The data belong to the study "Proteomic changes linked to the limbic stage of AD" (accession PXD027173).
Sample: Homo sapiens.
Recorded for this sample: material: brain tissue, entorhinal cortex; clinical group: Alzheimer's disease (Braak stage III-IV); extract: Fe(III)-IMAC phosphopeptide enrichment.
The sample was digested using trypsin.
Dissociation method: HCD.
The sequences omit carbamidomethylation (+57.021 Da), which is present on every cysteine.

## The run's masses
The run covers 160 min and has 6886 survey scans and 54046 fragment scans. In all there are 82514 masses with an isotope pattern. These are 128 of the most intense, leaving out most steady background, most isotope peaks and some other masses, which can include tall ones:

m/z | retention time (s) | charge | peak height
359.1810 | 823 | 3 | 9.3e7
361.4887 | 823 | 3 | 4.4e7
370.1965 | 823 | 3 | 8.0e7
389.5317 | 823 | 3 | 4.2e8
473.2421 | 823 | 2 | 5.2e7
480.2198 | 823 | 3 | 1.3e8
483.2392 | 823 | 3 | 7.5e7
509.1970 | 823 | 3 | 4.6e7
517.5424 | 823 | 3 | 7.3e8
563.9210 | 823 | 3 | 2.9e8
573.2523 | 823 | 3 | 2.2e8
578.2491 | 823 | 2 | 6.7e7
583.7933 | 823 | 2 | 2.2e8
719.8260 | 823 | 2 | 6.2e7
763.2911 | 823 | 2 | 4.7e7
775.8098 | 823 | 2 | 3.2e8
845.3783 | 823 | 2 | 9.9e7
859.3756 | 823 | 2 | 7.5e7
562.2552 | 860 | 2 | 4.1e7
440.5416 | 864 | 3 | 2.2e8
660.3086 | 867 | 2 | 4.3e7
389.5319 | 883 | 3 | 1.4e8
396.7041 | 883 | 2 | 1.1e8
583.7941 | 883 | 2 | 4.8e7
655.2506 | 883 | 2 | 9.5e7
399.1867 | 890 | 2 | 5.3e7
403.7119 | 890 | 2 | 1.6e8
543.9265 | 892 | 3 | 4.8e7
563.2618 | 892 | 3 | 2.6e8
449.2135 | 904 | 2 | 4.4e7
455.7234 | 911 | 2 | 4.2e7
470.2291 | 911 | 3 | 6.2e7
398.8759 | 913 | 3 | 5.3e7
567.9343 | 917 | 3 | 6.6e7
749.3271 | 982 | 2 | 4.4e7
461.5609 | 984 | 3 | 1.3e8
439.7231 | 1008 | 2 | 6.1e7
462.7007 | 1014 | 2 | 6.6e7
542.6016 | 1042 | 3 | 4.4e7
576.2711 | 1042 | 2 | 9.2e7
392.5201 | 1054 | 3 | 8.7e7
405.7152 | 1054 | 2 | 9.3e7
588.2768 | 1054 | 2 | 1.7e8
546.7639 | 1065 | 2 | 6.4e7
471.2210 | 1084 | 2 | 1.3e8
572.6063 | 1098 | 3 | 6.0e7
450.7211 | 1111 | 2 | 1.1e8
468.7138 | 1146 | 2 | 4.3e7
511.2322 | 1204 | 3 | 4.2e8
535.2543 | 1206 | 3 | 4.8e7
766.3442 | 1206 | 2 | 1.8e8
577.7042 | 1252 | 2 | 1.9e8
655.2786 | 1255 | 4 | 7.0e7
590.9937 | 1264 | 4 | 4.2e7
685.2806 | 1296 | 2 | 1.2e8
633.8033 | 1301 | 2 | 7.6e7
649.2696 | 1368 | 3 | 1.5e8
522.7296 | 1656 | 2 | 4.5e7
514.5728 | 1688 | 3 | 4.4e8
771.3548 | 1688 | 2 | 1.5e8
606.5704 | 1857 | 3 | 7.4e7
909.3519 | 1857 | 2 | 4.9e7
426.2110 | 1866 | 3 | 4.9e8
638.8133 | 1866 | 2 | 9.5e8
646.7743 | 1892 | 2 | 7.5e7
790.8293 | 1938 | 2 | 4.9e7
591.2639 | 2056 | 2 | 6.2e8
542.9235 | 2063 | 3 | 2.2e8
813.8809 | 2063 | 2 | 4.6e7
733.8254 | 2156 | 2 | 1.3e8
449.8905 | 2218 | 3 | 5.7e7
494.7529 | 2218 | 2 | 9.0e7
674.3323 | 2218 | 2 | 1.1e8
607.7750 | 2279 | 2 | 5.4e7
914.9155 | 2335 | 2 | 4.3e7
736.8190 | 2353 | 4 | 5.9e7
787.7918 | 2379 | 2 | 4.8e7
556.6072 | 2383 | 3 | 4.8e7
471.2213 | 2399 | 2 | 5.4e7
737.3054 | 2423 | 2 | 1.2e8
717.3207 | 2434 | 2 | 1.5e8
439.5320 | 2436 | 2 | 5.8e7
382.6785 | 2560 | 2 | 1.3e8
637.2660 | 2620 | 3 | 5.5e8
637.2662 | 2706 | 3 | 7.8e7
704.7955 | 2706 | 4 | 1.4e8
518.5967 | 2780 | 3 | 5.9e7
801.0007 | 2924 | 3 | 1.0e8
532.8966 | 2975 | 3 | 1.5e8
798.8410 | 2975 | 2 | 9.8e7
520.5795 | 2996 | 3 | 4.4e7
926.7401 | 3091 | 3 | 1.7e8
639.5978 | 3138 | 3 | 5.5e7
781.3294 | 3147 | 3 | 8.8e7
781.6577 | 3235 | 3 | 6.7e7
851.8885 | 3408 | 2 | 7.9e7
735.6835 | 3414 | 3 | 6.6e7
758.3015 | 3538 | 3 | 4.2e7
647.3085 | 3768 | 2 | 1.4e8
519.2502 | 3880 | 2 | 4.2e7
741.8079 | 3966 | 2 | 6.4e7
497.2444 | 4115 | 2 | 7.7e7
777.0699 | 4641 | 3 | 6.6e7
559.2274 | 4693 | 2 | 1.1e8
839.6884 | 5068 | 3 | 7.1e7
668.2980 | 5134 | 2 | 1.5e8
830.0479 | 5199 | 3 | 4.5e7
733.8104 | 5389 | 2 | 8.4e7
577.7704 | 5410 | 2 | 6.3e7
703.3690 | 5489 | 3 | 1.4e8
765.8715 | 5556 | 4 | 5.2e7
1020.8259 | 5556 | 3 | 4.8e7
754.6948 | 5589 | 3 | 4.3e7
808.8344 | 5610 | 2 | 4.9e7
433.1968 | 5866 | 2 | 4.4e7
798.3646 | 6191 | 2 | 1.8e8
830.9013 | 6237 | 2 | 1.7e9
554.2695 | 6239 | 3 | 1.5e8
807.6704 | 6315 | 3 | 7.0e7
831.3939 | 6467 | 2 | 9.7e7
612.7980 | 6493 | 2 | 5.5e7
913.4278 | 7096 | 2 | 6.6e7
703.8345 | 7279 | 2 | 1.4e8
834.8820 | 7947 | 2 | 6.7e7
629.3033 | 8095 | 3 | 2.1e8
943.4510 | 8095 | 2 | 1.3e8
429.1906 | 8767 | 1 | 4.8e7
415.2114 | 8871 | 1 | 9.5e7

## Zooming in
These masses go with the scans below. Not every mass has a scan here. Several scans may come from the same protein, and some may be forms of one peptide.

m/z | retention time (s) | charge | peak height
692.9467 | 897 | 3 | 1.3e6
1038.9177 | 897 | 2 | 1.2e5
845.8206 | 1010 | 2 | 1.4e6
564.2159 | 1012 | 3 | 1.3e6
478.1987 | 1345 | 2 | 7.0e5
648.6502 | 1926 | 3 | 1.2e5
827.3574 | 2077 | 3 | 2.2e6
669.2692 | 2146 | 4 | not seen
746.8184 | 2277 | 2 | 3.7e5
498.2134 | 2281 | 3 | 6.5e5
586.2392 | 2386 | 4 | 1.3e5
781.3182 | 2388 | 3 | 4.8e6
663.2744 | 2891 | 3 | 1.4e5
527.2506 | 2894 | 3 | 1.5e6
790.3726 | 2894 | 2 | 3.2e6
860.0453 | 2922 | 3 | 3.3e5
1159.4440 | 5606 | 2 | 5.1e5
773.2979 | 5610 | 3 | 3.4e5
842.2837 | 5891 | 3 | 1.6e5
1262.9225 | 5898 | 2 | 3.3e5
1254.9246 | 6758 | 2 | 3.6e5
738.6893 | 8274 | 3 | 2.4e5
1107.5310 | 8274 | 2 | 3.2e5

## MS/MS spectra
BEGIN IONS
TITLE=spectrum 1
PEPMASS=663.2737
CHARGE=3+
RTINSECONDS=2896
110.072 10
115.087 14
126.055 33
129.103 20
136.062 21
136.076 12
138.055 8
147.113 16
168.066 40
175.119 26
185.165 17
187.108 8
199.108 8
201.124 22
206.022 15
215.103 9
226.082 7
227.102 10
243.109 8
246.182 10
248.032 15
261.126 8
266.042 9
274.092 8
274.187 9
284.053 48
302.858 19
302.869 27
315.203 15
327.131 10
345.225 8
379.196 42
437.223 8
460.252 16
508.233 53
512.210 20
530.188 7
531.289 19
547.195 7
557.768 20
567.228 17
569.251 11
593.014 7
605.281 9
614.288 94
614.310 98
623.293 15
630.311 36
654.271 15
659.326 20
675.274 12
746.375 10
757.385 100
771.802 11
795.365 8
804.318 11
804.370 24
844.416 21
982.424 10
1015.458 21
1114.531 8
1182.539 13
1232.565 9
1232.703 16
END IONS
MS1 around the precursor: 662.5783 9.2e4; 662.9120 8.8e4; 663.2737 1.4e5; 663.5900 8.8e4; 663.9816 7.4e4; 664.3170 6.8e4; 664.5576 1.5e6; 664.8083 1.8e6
Interpretation: AAS[Phospho]DGQYENQSPEATSPR [very strong, 98%]
Peak assignments:
* 115.087 = a2
* 136.076 = imm. Y
* 175.119 = y1
* 327.131 = b4-H3PO4
* 379.196 = y7²⁺
* 460.252 = y4
* 512.210 = b6-H3PO4
* 531.289 = y5
* 675.274 = b7-H3PO4
* 757.385 = y7
* 804.318 = b8-H3PO4
* 844.416 = y8

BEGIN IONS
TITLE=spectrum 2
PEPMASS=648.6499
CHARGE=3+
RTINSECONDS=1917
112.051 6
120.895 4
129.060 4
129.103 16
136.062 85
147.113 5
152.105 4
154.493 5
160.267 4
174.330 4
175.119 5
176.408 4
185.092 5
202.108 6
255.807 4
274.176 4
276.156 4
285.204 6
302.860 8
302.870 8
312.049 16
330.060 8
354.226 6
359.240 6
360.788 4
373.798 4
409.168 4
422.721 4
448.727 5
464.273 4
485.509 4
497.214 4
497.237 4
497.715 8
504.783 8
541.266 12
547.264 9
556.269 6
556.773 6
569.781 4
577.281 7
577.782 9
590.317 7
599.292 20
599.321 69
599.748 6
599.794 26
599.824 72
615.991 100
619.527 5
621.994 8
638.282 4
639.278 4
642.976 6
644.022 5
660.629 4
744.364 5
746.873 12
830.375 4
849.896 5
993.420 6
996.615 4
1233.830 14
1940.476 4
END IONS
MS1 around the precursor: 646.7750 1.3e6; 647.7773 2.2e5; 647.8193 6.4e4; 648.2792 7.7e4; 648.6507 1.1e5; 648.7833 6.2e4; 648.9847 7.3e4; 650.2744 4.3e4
Interpretation: RKS[Phospho]PEEESRPPPDLAR [strong, 90%]
Peak assignments:
* 175.119 = y1
* 285.204 = b2
* 354.226 = b3-H3PO4
* 359.240 = y3
* 504.783 = y9²⁺
* 615.991 = precursor-H3PO4³⁺
* 642.976 = precursor-NH3³⁺
* 744.364 = b13-H3PO4²⁺
* 746.873 = y13²⁺
* 830.375 = y14²⁺
* 849.896 = b14²⁺

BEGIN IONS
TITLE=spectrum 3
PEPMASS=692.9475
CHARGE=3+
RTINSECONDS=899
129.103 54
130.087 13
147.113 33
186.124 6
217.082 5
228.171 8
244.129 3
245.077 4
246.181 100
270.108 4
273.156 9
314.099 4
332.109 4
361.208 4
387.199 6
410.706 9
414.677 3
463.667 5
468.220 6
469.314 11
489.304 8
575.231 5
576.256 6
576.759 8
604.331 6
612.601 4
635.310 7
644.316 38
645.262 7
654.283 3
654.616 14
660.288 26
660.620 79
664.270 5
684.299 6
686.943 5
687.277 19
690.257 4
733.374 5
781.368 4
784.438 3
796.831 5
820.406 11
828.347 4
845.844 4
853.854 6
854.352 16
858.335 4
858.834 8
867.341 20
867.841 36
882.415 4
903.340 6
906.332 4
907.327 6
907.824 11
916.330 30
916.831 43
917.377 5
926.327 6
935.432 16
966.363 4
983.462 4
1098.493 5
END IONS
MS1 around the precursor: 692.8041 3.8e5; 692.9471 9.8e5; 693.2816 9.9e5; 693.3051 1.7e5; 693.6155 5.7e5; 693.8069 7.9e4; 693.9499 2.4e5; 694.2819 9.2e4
Interpretation: SGKNS[Phospho]QEDSEDSEDKDVK [very strong, 99%]
Peak assignments:
* 129.103 = y1-H2O
* 130.087 = y1-NH3
* 147.113 = y1
* 186.124 = int GK
* 217.082 = int SE
* 228.171 = y2-H2O
* 244.129 = int DK
* 245.077 = int ED
* 246.181 = y2
* 273.156 = b3
* 314.099 = int EDS-H2O
* 332.109 = int EDS
* 361.208 = y3
* 387.199 = b4
* 410.706 = y7²⁺
* 414.677 = b8-H3PO4²⁺
* 463.667 = b8²⁺
* 468.220 = y8²⁺
* 489.304 = y4
* 576.256 = y10²⁺
* 576.759 = y10²⁺ M+1
* 604.331 = y5
* 660.288 = precursor-H3PO4³⁺
* 686.943 = precursor-H2O³⁺
* 687.277 = precursor-NH3³⁺
* 733.374 = y6
* 796.831 = y14-H3PO4²⁺
* 820.406 = y7
* 828.347 = b8-H3PO4
* 853.854 = y15-H3PO4²⁺
* 867.341 = b16-H3PO4²⁺
* 867.841 = b16-H3PO4²⁺ M+1
* 907.327 = b16-H2O²⁺
* 907.824 = b16-NH3²⁺
* 916.330 = b16²⁺
* 916.831 = b16²⁺ M+1
* 926.327 = b8
* 935.432 = y8

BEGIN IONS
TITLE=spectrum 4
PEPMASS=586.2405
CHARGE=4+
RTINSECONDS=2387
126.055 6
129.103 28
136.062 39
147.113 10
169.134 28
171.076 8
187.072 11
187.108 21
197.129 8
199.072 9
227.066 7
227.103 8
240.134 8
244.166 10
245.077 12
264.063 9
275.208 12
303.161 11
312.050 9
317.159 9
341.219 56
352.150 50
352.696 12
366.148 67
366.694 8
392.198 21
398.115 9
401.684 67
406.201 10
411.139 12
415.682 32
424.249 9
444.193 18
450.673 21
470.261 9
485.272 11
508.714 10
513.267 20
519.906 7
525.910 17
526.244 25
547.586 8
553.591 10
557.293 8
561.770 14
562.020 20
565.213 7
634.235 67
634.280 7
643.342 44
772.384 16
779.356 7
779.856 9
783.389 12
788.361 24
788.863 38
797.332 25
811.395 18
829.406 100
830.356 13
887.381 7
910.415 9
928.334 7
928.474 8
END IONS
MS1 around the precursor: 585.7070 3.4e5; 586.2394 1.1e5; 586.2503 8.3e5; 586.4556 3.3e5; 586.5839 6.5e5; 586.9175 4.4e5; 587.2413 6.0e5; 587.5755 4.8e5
Interpretation: EKT[Phospho]PS[Phospho]PKEEDEEPESPPEK [strong, 90%]
Peak assignments:
* 129.103 = y1-H2O
* 147.113 = y1
* 187.108 = y3²⁺
* 240.134 = b2-H2O
* 392.198 = y7²⁺
* 470.261 = y4
* 557.293 = y5
* 783.389 = y7
* 928.334 = b15-NH3²⁺

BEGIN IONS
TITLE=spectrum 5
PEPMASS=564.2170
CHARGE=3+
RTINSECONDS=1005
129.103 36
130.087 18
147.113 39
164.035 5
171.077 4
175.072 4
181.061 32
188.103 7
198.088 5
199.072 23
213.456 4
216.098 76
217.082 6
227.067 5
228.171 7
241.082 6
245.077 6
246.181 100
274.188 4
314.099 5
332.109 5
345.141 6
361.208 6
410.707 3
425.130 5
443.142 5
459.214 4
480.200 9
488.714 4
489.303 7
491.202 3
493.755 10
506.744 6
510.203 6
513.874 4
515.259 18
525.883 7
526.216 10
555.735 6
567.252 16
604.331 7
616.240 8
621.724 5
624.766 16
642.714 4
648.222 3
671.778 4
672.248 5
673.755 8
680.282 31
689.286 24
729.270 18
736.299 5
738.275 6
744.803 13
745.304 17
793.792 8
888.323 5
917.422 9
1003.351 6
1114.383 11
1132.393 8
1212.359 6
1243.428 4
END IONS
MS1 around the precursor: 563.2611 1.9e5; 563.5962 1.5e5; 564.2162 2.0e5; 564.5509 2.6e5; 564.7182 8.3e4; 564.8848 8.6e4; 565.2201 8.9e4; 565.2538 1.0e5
Against scan 3, this peptide measures about 386.19 Da lighter. Shared peaks include scan 3's y1, y2, y3, y4 and y5.
Interpretation: SQEDSEDS[Phospho]EDKDVK [moderate, 75%] / SQEDS[Phospho]EDSEDKDVK [very weak, 20%]
Peak assignments (first sequence):
* 129.103 = y1-H2O
* 130.087 = y1-NH3
* 147.113 = y1
* 188.103 = a2
* 198.088 = b2-H2O
* 199.072 = b2-NH3
* 216.098 = b2
* 217.082 = int SE
* 227.067 = int ED-H2O
* 228.171 = y2-H2O
* 245.077 = int ED
* 246.181 = y2
* 314.099 = int EDS-H2O
* 332.109 = int EDS
* 345.141 = b3
* 361.208 = y3
* 443.142 = b4-NH3
* 459.214 = y8-H3PO4²⁺
* 489.303 = y4
* 567.252 = y10-H3PO4²⁺
* 604.331 = y5
* 616.240 = y10²⁺
* 624.766 = y11-H3PO4²⁺
* 673.755 = y11²⁺
* 689.286 = y12-H3PO4²⁺
* 729.270 = y12-H2O²⁺
* 738.275 = y12²⁺
* 793.792 = y13-NH3²⁺
* 917.422 = y8-H3PO4

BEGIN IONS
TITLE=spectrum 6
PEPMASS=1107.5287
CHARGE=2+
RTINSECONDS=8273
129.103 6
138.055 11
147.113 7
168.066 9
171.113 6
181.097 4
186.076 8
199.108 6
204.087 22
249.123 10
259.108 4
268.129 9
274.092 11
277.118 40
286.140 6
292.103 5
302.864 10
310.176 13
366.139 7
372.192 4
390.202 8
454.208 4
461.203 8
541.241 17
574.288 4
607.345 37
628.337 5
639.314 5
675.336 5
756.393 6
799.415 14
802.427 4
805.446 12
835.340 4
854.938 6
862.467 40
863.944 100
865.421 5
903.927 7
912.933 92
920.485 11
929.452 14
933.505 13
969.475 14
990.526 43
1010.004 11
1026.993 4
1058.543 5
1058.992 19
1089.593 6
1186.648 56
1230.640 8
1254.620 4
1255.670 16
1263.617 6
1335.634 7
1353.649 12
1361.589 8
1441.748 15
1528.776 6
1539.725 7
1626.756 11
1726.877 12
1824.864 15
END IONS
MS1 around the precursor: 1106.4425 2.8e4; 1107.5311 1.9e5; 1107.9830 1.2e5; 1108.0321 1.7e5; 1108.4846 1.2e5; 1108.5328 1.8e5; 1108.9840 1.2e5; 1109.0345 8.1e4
Interpretation: EFLPTSWS[Phospho]PVGAGPTPSLYK [very strong, 99%]
Peak assignments:
* 129.103 = y1-H2O
* 147.113 = y1
* 171.113 = int PT-CO
* 181.097 = int PT-H2O
* 199.108 = int PT
* 249.123 = a2
* 259.108 = b2-H2O
* 268.129 = int PTS-H2O
* 277.118 = b2
* 286.140 = int PTS
* 310.176 = y2
* 372.192 = b3-H2O
* 390.202 = b3
* 607.345 = y5
* 628.337 = y13-H3PO4²⁺
* 675.336 = b6
* 805.446 = y7
* 862.467 = y8
* 863.944 = y17-H3PO4²⁺
* 903.927 = y17-H2O²⁺
* 912.933 = y17²⁺
* 920.485 = y18-H3PO4²⁺
* 933.505 = y9
* 969.475 = y18²⁺
* 990.526 = y10
* 1058.543 = precursor-H3PO4²⁺
* 1089.593 = y11
* 1186.648 = y12
* 1254.620 = b12-H3PO4
* 1255.670 = y13-H3PO4
* 1335.634 = y13-H2O
* 1353.649 = y13
* 1441.748 = y14-H3PO4
* 1528.776 = y15-H3PO4
* 1539.725 = y14
* 1626.756 = y15
* 1726.877 = y17-H3PO4
* 1824.864 = y17

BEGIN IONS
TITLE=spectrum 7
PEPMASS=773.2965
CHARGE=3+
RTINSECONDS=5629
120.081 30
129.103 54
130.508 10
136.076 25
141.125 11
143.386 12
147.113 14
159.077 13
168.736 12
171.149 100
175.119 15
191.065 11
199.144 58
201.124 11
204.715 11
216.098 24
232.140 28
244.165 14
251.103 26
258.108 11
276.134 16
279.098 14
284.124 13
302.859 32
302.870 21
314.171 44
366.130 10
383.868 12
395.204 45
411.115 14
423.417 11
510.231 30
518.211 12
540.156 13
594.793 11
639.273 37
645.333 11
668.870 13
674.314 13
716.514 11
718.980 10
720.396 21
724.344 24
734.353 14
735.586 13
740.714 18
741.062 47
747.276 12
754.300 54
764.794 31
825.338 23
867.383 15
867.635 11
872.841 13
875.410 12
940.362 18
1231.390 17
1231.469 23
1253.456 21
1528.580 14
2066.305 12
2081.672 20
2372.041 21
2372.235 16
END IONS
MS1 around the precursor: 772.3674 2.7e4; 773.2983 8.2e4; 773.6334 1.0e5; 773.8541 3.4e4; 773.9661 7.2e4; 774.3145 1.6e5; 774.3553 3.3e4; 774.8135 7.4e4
Interpretation: VVDYSQFQES[Phospho]DDADEDYGR [very strong, 99%]
Peak assignments:
* 120.081 = imm. F
* 136.076 = imm. Y
* 171.149 = a2
* 175.119 = y1
* 199.144 = b2
* 216.098 = int SQ
* 232.140 = y2
* 251.103 = int YS
* 258.108 = int QE
* 276.134 = int QF
* 279.098 = int DY
* 314.171 = b3
* 366.130 = int DYS
* 395.204 = y3
* 510.231 = y4
* 639.273 = y5
* 674.314 = b6-H2O
* 754.300 = y6
* 764.794 = y13-H3PO4²⁺
* 825.338 = y7
* 940.362 = y8
* 1253.456 = y11-H3PO4
* 1528.580 = y13-H3PO4

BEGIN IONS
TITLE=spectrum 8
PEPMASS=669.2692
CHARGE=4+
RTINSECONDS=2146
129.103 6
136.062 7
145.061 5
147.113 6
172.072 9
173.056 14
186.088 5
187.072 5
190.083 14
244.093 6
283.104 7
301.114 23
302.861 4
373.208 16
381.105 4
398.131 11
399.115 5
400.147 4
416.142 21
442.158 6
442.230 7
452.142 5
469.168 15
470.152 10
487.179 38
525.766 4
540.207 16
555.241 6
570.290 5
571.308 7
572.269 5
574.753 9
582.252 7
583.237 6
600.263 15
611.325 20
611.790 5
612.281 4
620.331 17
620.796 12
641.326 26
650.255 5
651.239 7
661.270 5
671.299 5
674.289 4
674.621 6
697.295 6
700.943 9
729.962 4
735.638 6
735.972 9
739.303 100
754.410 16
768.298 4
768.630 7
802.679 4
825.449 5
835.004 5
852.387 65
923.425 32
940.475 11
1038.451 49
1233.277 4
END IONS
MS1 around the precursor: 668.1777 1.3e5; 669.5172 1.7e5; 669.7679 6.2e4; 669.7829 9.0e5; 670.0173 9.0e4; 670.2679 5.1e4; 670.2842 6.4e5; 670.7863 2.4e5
Interpretation: NGSLDS[Phospho]PGKQDTEEDEEEDEKDK [very weak, 35%] / NGSLDSPGKQDT[Phospho]EEDEEEDEKDK [very weak, 15%] / NGS[Phospho]LDSPGKQDTEEDEEEDEKDK [very weak, 10%] / none of these [weak, 40%]
Peak assignments (first sequence):
* 129.103 = y1-H2O
* 147.113 = y1
* 172.072 = b2
* 373.208 = y3-NH3
* 674.289 = y17³⁺
* 674.621 = y17³⁺ M+1
* 729.962 = y18³⁺
* 739.303 = y12-H2O²⁺
* 768.298 = y19³⁺
* 768.630 = y19³⁺ M+1
* 835.004 = y21³⁺

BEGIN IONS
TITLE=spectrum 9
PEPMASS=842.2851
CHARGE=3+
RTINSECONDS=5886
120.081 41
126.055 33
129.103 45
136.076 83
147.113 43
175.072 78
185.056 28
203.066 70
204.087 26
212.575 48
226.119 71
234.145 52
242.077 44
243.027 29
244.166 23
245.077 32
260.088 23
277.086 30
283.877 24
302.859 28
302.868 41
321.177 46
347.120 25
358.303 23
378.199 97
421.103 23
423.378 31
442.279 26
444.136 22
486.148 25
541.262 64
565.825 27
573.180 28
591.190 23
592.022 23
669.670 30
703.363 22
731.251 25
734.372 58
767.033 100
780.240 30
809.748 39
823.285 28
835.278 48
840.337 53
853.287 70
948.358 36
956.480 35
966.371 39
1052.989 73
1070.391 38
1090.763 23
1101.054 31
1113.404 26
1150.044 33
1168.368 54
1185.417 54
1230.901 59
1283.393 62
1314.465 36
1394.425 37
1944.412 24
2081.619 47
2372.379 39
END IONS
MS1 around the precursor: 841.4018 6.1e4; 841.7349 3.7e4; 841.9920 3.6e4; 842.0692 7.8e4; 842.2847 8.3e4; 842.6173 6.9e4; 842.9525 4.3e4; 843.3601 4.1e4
Interpretation: DSGSDEDFLM[Oxidation]EDDDDS[Phospho]DYGSSK [very strong, 99%]
Peak assignments:
* 120.081 = imm. F
* 129.103 = y1-H2O
* 136.076 = imm. Y
* 147.113 = y1
* 175.072 = a2
* 185.056 = b2-H2O
* 203.066 = b2
* 234.145 = y2
* 242.077 = b3-H2O
* 245.077 = int DE
* 260.088 = b3
* 277.086 = int M[Oxidation]E
* 321.177 = y3
* 347.120 = b4
* 378.199 = y4
* 444.136 = b5-H2O
* 541.262 = y5
* 573.180 = b6-H2O
* 591.190 = b6
* 731.251 = y13-H3PO4²⁺
* 780.240 = y13²⁺
* 823.285 = y7
* 835.278 = b8-H2O
* 840.337 = y8-H3PO4
* 853.287 = b8
* 948.358 = b9-H2O
* 966.371 = b9
* 1070.391 = y10-H3PO4
* 1113.404 = b10
* 1168.368 = y10
* 1185.417 = y11-H3PO4
* 1283.393 = y11
* 1314.465 = y12-H3PO4
* 1394.425 = y12-H2O

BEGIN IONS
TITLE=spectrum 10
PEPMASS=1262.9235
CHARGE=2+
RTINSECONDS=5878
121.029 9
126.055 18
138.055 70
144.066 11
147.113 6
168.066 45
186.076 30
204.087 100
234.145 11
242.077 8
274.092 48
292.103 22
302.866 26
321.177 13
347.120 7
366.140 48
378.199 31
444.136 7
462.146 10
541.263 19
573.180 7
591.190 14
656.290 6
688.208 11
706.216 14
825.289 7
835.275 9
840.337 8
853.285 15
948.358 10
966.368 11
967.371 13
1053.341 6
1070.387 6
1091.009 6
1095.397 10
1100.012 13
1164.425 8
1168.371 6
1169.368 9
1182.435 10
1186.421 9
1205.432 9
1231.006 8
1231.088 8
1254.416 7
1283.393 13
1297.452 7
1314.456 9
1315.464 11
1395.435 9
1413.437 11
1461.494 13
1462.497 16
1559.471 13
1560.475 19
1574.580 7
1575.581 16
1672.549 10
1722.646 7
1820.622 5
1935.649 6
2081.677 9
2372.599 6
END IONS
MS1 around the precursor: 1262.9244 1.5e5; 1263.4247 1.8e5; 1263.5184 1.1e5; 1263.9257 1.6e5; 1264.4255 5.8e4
The same neutral mass as scan 9, in a different charge state and at about the same time. The peaks in common include scan 9's b9, y1, y2, y3, y4, y5, y10 and y11.
Interpretation: DSGSDEDFLM[Oxidation]EDDDDS[Phospho]DYGSSK [very strong, 99%]
Peak assignments:
* 147.113 = y1
* 234.145 = y2
* 242.077 = b3-H2O
* 321.177 = y3
* 347.120 = b4
* 378.199 = y4
* 444.136 = b5-H2O
* 462.146 = b5
* 541.263 = y5
* 573.180 = b6-H2O
* 591.190 = b6
* 656.290 = y6
* 688.208 = b7-H2O
* 706.216 = b7
* 825.289 = a8
* 835.275 = b8-H2O
* 840.337 = y8-H3PO4
* 853.285 = b8
* 948.358 = b9-H2O
* 966.368 = b9
* 967.371 = b9 M+1
* 1053.341 = y9
* 1070.387 = y10-H3PO4
* 1095.397 = b10-H2O
* 1168.371 = y10
* 1254.416 = precursor-NH3²⁺
* 1283.393 = y11
* 1314.456 = y12-H3PO4
* 1315.464 = y12-H3PO4 M+1
* 1461.494 = y13-H3PO4
* 1462.497 = y13-H3PO4 M+1
* 1559.471 = y13
* 1560.475 = y13 M+1
* 1574.580 = y14-H3PO4
* 1672.549 = y14

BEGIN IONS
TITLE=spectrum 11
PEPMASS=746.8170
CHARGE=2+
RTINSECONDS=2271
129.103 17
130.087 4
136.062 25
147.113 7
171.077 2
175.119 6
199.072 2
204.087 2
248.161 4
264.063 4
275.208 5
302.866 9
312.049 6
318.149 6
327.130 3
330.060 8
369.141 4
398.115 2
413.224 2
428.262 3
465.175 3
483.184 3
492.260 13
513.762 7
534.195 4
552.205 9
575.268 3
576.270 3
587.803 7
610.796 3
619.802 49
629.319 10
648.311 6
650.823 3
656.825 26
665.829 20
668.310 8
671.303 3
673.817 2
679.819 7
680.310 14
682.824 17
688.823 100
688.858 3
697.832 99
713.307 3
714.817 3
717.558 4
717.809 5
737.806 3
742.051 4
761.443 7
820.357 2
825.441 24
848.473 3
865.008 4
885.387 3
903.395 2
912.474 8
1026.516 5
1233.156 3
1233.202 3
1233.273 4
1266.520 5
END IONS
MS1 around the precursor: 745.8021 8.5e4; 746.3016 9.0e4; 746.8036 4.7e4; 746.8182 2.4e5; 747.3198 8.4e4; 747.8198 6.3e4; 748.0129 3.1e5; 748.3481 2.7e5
Interpretation: SS[Phospho]PDNSPVHGM[Oxidation]LR [moderate, 65%] / S[Phospho]SPDNSPVHGM[Oxidation]LR [very weak, 35%]
Peak assignments (first sequence):
* 175.119 = y1
* 318.149 = int GM[Oxidation]L
* 327.130 = int PDN
* 369.141 = b4-H3PO4
* 413.224 = y7²⁺
* 428.262 = y4-CH4SO
* 483.184 = b5-H3PO4
* 492.260 = y4
* 513.762 = y9²⁺
* 587.803 = y11-CH4SO²⁺
* 610.796 = y11-H2O²⁺
* 619.802 = y11²⁺
* 629.319 = y5
* 697.832 = precursor-H3PO4²⁺
* 714.817 = precursor-CH4SO²⁺
* 737.806 = precursor-H2O²⁺
* 761.443 = y7-CH4SO
* 825.441 = y7
* 848.473 = y8-CH4SO
* 903.395 = b9-H3PO4
* 912.474 = y8
* 1026.516 = y9

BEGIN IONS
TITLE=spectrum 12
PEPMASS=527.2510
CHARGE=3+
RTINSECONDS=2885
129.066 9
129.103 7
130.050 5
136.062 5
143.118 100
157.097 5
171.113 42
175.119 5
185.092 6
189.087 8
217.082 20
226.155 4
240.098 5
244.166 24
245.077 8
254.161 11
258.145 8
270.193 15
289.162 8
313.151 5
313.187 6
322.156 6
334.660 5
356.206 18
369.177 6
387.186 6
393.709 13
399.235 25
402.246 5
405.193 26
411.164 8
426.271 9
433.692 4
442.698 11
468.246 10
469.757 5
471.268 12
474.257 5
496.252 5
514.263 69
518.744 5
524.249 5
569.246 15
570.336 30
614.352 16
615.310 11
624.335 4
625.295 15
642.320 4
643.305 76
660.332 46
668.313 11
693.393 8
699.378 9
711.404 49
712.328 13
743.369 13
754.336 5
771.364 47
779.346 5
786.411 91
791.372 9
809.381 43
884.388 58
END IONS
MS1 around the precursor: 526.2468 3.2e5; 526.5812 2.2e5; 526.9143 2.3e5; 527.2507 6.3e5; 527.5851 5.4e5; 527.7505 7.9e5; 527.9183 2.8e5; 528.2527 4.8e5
Interpretation: RLEDEQPSTLS[Phospho]PK [very strong, 99%]
Peak assignments:
* 129.103 = y1-H2O
* 157.097 = y3-H3PO4²⁺
* 185.092 = int PS
* 189.087 = int ST
* 217.082 = int ED-CO
* 226.155 = y2-H2O
* 244.166 = y2
* 245.077 = int ED
* 270.193 = b2
* 313.151 = y5²⁺
* 313.187 = y3-H3PO4
* 322.156 = b5²⁺
* 356.206 = y7-H3PO4²⁺
* 399.235 = b3
* 405.193 = y7²⁺
* 411.164 = y3
* 426.271 = y4-H3PO4
* 496.252 = b4-H2O
* 514.263 = b4
* 524.249 = y4
* 614.352 = y6-H3PO4
* 615.310 = a5
* 625.295 = y5
* 643.305 = b5
* 711.404 = y7-H3PO4
* 712.328 = y6
* 743.369 = a6
* 754.336 = b6-NH3
* 771.364 = b6
* 791.372 = y7-H2O
* 809.381 = y7

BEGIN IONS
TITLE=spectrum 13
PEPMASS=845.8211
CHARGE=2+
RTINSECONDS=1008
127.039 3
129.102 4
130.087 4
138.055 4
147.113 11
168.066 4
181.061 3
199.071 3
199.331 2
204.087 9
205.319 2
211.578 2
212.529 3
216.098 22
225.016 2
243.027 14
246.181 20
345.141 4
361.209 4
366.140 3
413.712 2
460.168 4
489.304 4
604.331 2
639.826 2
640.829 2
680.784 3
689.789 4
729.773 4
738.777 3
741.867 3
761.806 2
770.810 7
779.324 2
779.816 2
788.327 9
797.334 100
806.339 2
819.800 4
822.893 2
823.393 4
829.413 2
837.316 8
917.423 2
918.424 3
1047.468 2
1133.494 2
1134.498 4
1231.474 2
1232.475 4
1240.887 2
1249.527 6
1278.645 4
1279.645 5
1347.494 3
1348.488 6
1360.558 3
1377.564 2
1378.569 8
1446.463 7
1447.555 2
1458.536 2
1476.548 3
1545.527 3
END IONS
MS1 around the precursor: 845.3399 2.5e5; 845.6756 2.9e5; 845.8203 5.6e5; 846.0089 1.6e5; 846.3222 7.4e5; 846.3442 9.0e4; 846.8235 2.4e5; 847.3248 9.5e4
Compared with scan 3, this peptide measures about 386.19 Da lighter. Recurring here: that scan's y1, y2, y3, y4 and y5.
Interpretation: SQEDSEDS[Phospho]EDKDVK [moderate, 80%] / SQEDS[Phospho]EDSEDKDVK [very weak, 20%]
Peak assignments (first sequence):
* 129.102 = y1-H2O
* 130.087 = y1-NH3
* 147.113 = y1
* 199.071 = b2-NH3
* 216.098 = b2
* 246.181 = y2
* 345.141 = b3
* 361.209 = y3
* 460.168 = b4
* 489.304 = y4
* 604.331 = y5
* 917.423 = y8-H3PO4
* 1133.494 = y10-H3PO4
* 1231.474 = y10
* 1347.494 = b12-H3PO4
* 1377.564 = y12-H3PO4

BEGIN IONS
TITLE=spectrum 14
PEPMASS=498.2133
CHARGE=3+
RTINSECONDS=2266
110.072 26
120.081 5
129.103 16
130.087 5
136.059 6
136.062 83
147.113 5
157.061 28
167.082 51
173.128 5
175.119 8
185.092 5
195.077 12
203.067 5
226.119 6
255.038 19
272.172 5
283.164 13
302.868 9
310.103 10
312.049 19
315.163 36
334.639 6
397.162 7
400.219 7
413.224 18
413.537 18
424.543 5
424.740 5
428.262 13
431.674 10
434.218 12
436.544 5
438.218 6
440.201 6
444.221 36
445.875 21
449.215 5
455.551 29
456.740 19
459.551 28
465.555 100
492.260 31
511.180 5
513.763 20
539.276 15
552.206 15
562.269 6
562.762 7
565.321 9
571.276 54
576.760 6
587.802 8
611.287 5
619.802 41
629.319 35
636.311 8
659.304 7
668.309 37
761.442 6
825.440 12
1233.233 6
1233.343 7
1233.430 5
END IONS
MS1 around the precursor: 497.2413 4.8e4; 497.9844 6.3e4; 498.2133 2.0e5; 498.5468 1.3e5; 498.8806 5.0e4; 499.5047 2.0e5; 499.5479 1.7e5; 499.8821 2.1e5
Interpretation: SS[Phospho]PDNSPVHGM[Oxidation]LR [weak, 55%] / S[Phospho]SPDNSPVHGM[Oxidation]LR [weak, 40%]
Peak assignments (first sequence):
* 110.072 = imm. H
* 157.061 = b2-H3PO4
* 167.082 = int SP-H2O
* 175.119 = y1
* 185.092 = int SP
* 255.038 = b2
* 283.164 = y5-CH4SO²⁺
* 315.163 = y5²⁺
* 413.224 = y7²⁺
* 413.537 = y11³⁺
* 424.740 = y8-CH4SO²⁺
* 428.262 = y4-CH4SO
* 456.740 = y8²⁺
* 465.555 = precursor-H3PO4³⁺
* 492.260 = y4
* 513.763 = y9²⁺
* 539.276 = y10-CH4SO²⁺
* 562.269 = y10-H2O²⁺
* 562.762 = y10-NH3²⁺
* 565.321 = y5-CH4SO
* 571.276 = y10²⁺
* 587.802 = y11-CH4SO²⁺
* 611.287 = y11-NH3²⁺
* 619.802 = y11²⁺
* 629.319 = y5
* 761.442 = y7-CH4SO
* 825.440 = y7

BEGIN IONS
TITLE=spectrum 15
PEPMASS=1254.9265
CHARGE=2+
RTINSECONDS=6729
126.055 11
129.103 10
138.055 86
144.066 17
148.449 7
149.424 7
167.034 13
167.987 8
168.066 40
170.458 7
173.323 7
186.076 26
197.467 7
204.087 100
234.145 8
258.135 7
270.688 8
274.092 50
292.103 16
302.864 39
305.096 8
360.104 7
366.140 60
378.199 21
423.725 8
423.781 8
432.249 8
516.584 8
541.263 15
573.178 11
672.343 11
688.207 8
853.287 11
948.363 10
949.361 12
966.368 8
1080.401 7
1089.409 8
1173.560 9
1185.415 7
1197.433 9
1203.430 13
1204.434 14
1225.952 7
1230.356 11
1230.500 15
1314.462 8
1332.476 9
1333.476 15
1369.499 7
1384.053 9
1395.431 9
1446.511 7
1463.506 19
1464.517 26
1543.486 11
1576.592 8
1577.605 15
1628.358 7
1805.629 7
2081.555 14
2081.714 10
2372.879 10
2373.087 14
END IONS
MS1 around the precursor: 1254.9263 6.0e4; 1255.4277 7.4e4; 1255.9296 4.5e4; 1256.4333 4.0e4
Against scan 10, the neutral mass is about 15.99 Da lighter. Recurring here: that scan's y2, y4 and y5.
Interpretation: DSGS[Phospho]DEDFLMEDDDDSDYGSSK [weak, 55%] / DS[Phospho]GSDEDFLMEDDDDSDYGSSK [very weak, 35%]
Peak assignments (first sequence):
* 129.103 = y1-H2O
* 234.145 = y2
* 378.199 = y4
* 541.263 = y5
* 573.178 = b6-H3PO4
* 688.207 = b7-H3PO4
* 948.363 = b9-H3PO4
* 949.361 = b9-H3PO4 M+1
* 1185.415 = y11-H2O
* 1203.430 = y11
* 1204.434 = y11 M+1
* 1314.462 = y12-H2O
* 1332.476 = y12
* 1463.506 = y13
* 1464.517 = y13 M+1
* 1576.592 = y14
* 1577.605 = y14 M+1

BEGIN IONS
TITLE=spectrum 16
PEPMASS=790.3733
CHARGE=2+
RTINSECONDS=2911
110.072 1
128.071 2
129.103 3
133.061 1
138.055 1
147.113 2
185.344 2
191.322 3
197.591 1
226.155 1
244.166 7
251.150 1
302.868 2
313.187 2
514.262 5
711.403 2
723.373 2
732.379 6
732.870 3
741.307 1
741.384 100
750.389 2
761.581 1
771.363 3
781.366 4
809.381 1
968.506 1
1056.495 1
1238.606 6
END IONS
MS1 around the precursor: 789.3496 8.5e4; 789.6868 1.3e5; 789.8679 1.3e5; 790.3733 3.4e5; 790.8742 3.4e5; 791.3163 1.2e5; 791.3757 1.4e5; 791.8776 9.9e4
The same neutral mass as scan 12, at another charge and at about the same time. The peaks in common include that scan's b4, b6, y2 and y7.
Interpretation: RLEDEQPSTLS[Phospho]PK [very strong, 98%]
Peak assignments:
* 129.103 = y1-H2O
* 147.113 = y1
* 226.155 = y2-H2O
* 244.166 = y2
* 313.187 = y3-H3PO4
* 514.262 = b4
* 711.403 = y7-H3PO4
* 741.384 = precursor-H3PO4²⁺
* 771.363 = b6
* 781.366 = precursor-H2O²⁺
* 809.381 = y7
* 968.506 = y9-H3PO4
* 1056.495 = b9
* 1238.606 = b11-H3PO4

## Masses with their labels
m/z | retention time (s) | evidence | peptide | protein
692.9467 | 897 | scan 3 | SGKNS[Phospho]QEDSEDSEDKDVK | NUCKS1
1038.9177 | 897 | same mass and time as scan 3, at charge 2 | SGKNS[Phospho]QEDSEDSEDKDVK | NUCKS1
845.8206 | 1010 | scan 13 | SQEDSEDS[Phospho]EDKDVK (site uncertain) | NUCKS1
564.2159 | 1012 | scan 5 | SQEDSEDS[Phospho]EDKDVK (site uncertain) | NUCKS1
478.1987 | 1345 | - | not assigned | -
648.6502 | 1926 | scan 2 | RKS[Phospho]PEEESRPPPDLAR | RPAP1
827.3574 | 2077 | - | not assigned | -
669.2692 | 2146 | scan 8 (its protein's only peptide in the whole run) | NGSLDS[Phospho]PGKQDTEEDEEEDEKDK (only a guess) | NUDC, if the peptide is right (rests on one peptide)
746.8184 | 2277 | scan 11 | SS[Phospho]PDNSPVHGM[Oxidation]LR (site uncertain) | KCNMA1 (or a close relative)
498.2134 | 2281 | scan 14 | SS[Phospho]PDNSPVHGM[Oxidation]LR (site uncertain) | KCNMA1 (or a close relative)
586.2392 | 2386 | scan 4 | EKT[Phospho]PS[Phospho]PKEEDEEPESPPEK | NUCKS1
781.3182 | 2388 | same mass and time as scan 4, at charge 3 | EKT[Phospho]PS[Phospho]PKEEDEEPESPPEK | NUCKS1
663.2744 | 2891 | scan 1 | AAS[Phospho]DGQYENQSPEATSPR | TNS1
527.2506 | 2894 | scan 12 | RLEDEQPSTLS[Phospho]PK | KCNMA1
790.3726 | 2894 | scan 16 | RLEDEQPSTLS[Phospho]PK | KCNMA1
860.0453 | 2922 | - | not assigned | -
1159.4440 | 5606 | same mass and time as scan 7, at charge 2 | VVDYSQFQES[Phospho]DDADEDYGR | NUCKS1
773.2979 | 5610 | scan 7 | VVDYSQFQES[Phospho]DDADEDYGR | NUCKS1
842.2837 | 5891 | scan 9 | DSGSDEDFLM[Oxidation]EDDDDS[Phospho]DYGSSK | NUCKS1
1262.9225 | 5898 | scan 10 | DSGSDEDFLM[Oxidation]EDDDDS[Phospho]DYGSSK | NUCKS1
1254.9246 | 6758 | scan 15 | DSGS[Phospho]DEDFLMEDDDDSDYGSSK (site uncertain) | NUCKS1
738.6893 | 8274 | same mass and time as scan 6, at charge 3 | EFLPTSWS[Phospho]PVGAGPTPSLYK | RPAP1
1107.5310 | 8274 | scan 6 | EFLPTSWS[Phospho]PVGAGPTPSLYK | RPAP1

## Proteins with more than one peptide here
- Scans 2 and 6: 2 peptides of RNA polymerase II-associated protein 1 (RPAP1, Q9BWH6). These scans cover residues 517-532 and 596-615 of its 1393 residues.
- Scans 3, 4, 5, 7, 9, 10, 13 and 15: 5 peptides of Nuclear ubiquitous casein and cyclin-dependent kinase substrate 1 (NUCKS1, Q9H1E3). These scans cover residues 10-28, 50-67, 129-150 and 200-218 of its 243 residues.
- Scans 11, 12, 14 and 16: 2 peptides of Isoform 2 of Calcium-activated potassium channel subunit alpha-1 (KCNMA1, Q12791-2). These scans cover residues 697-709 and 960-972 of its 1219 residues. 1 of the peptides could also come from a close relative.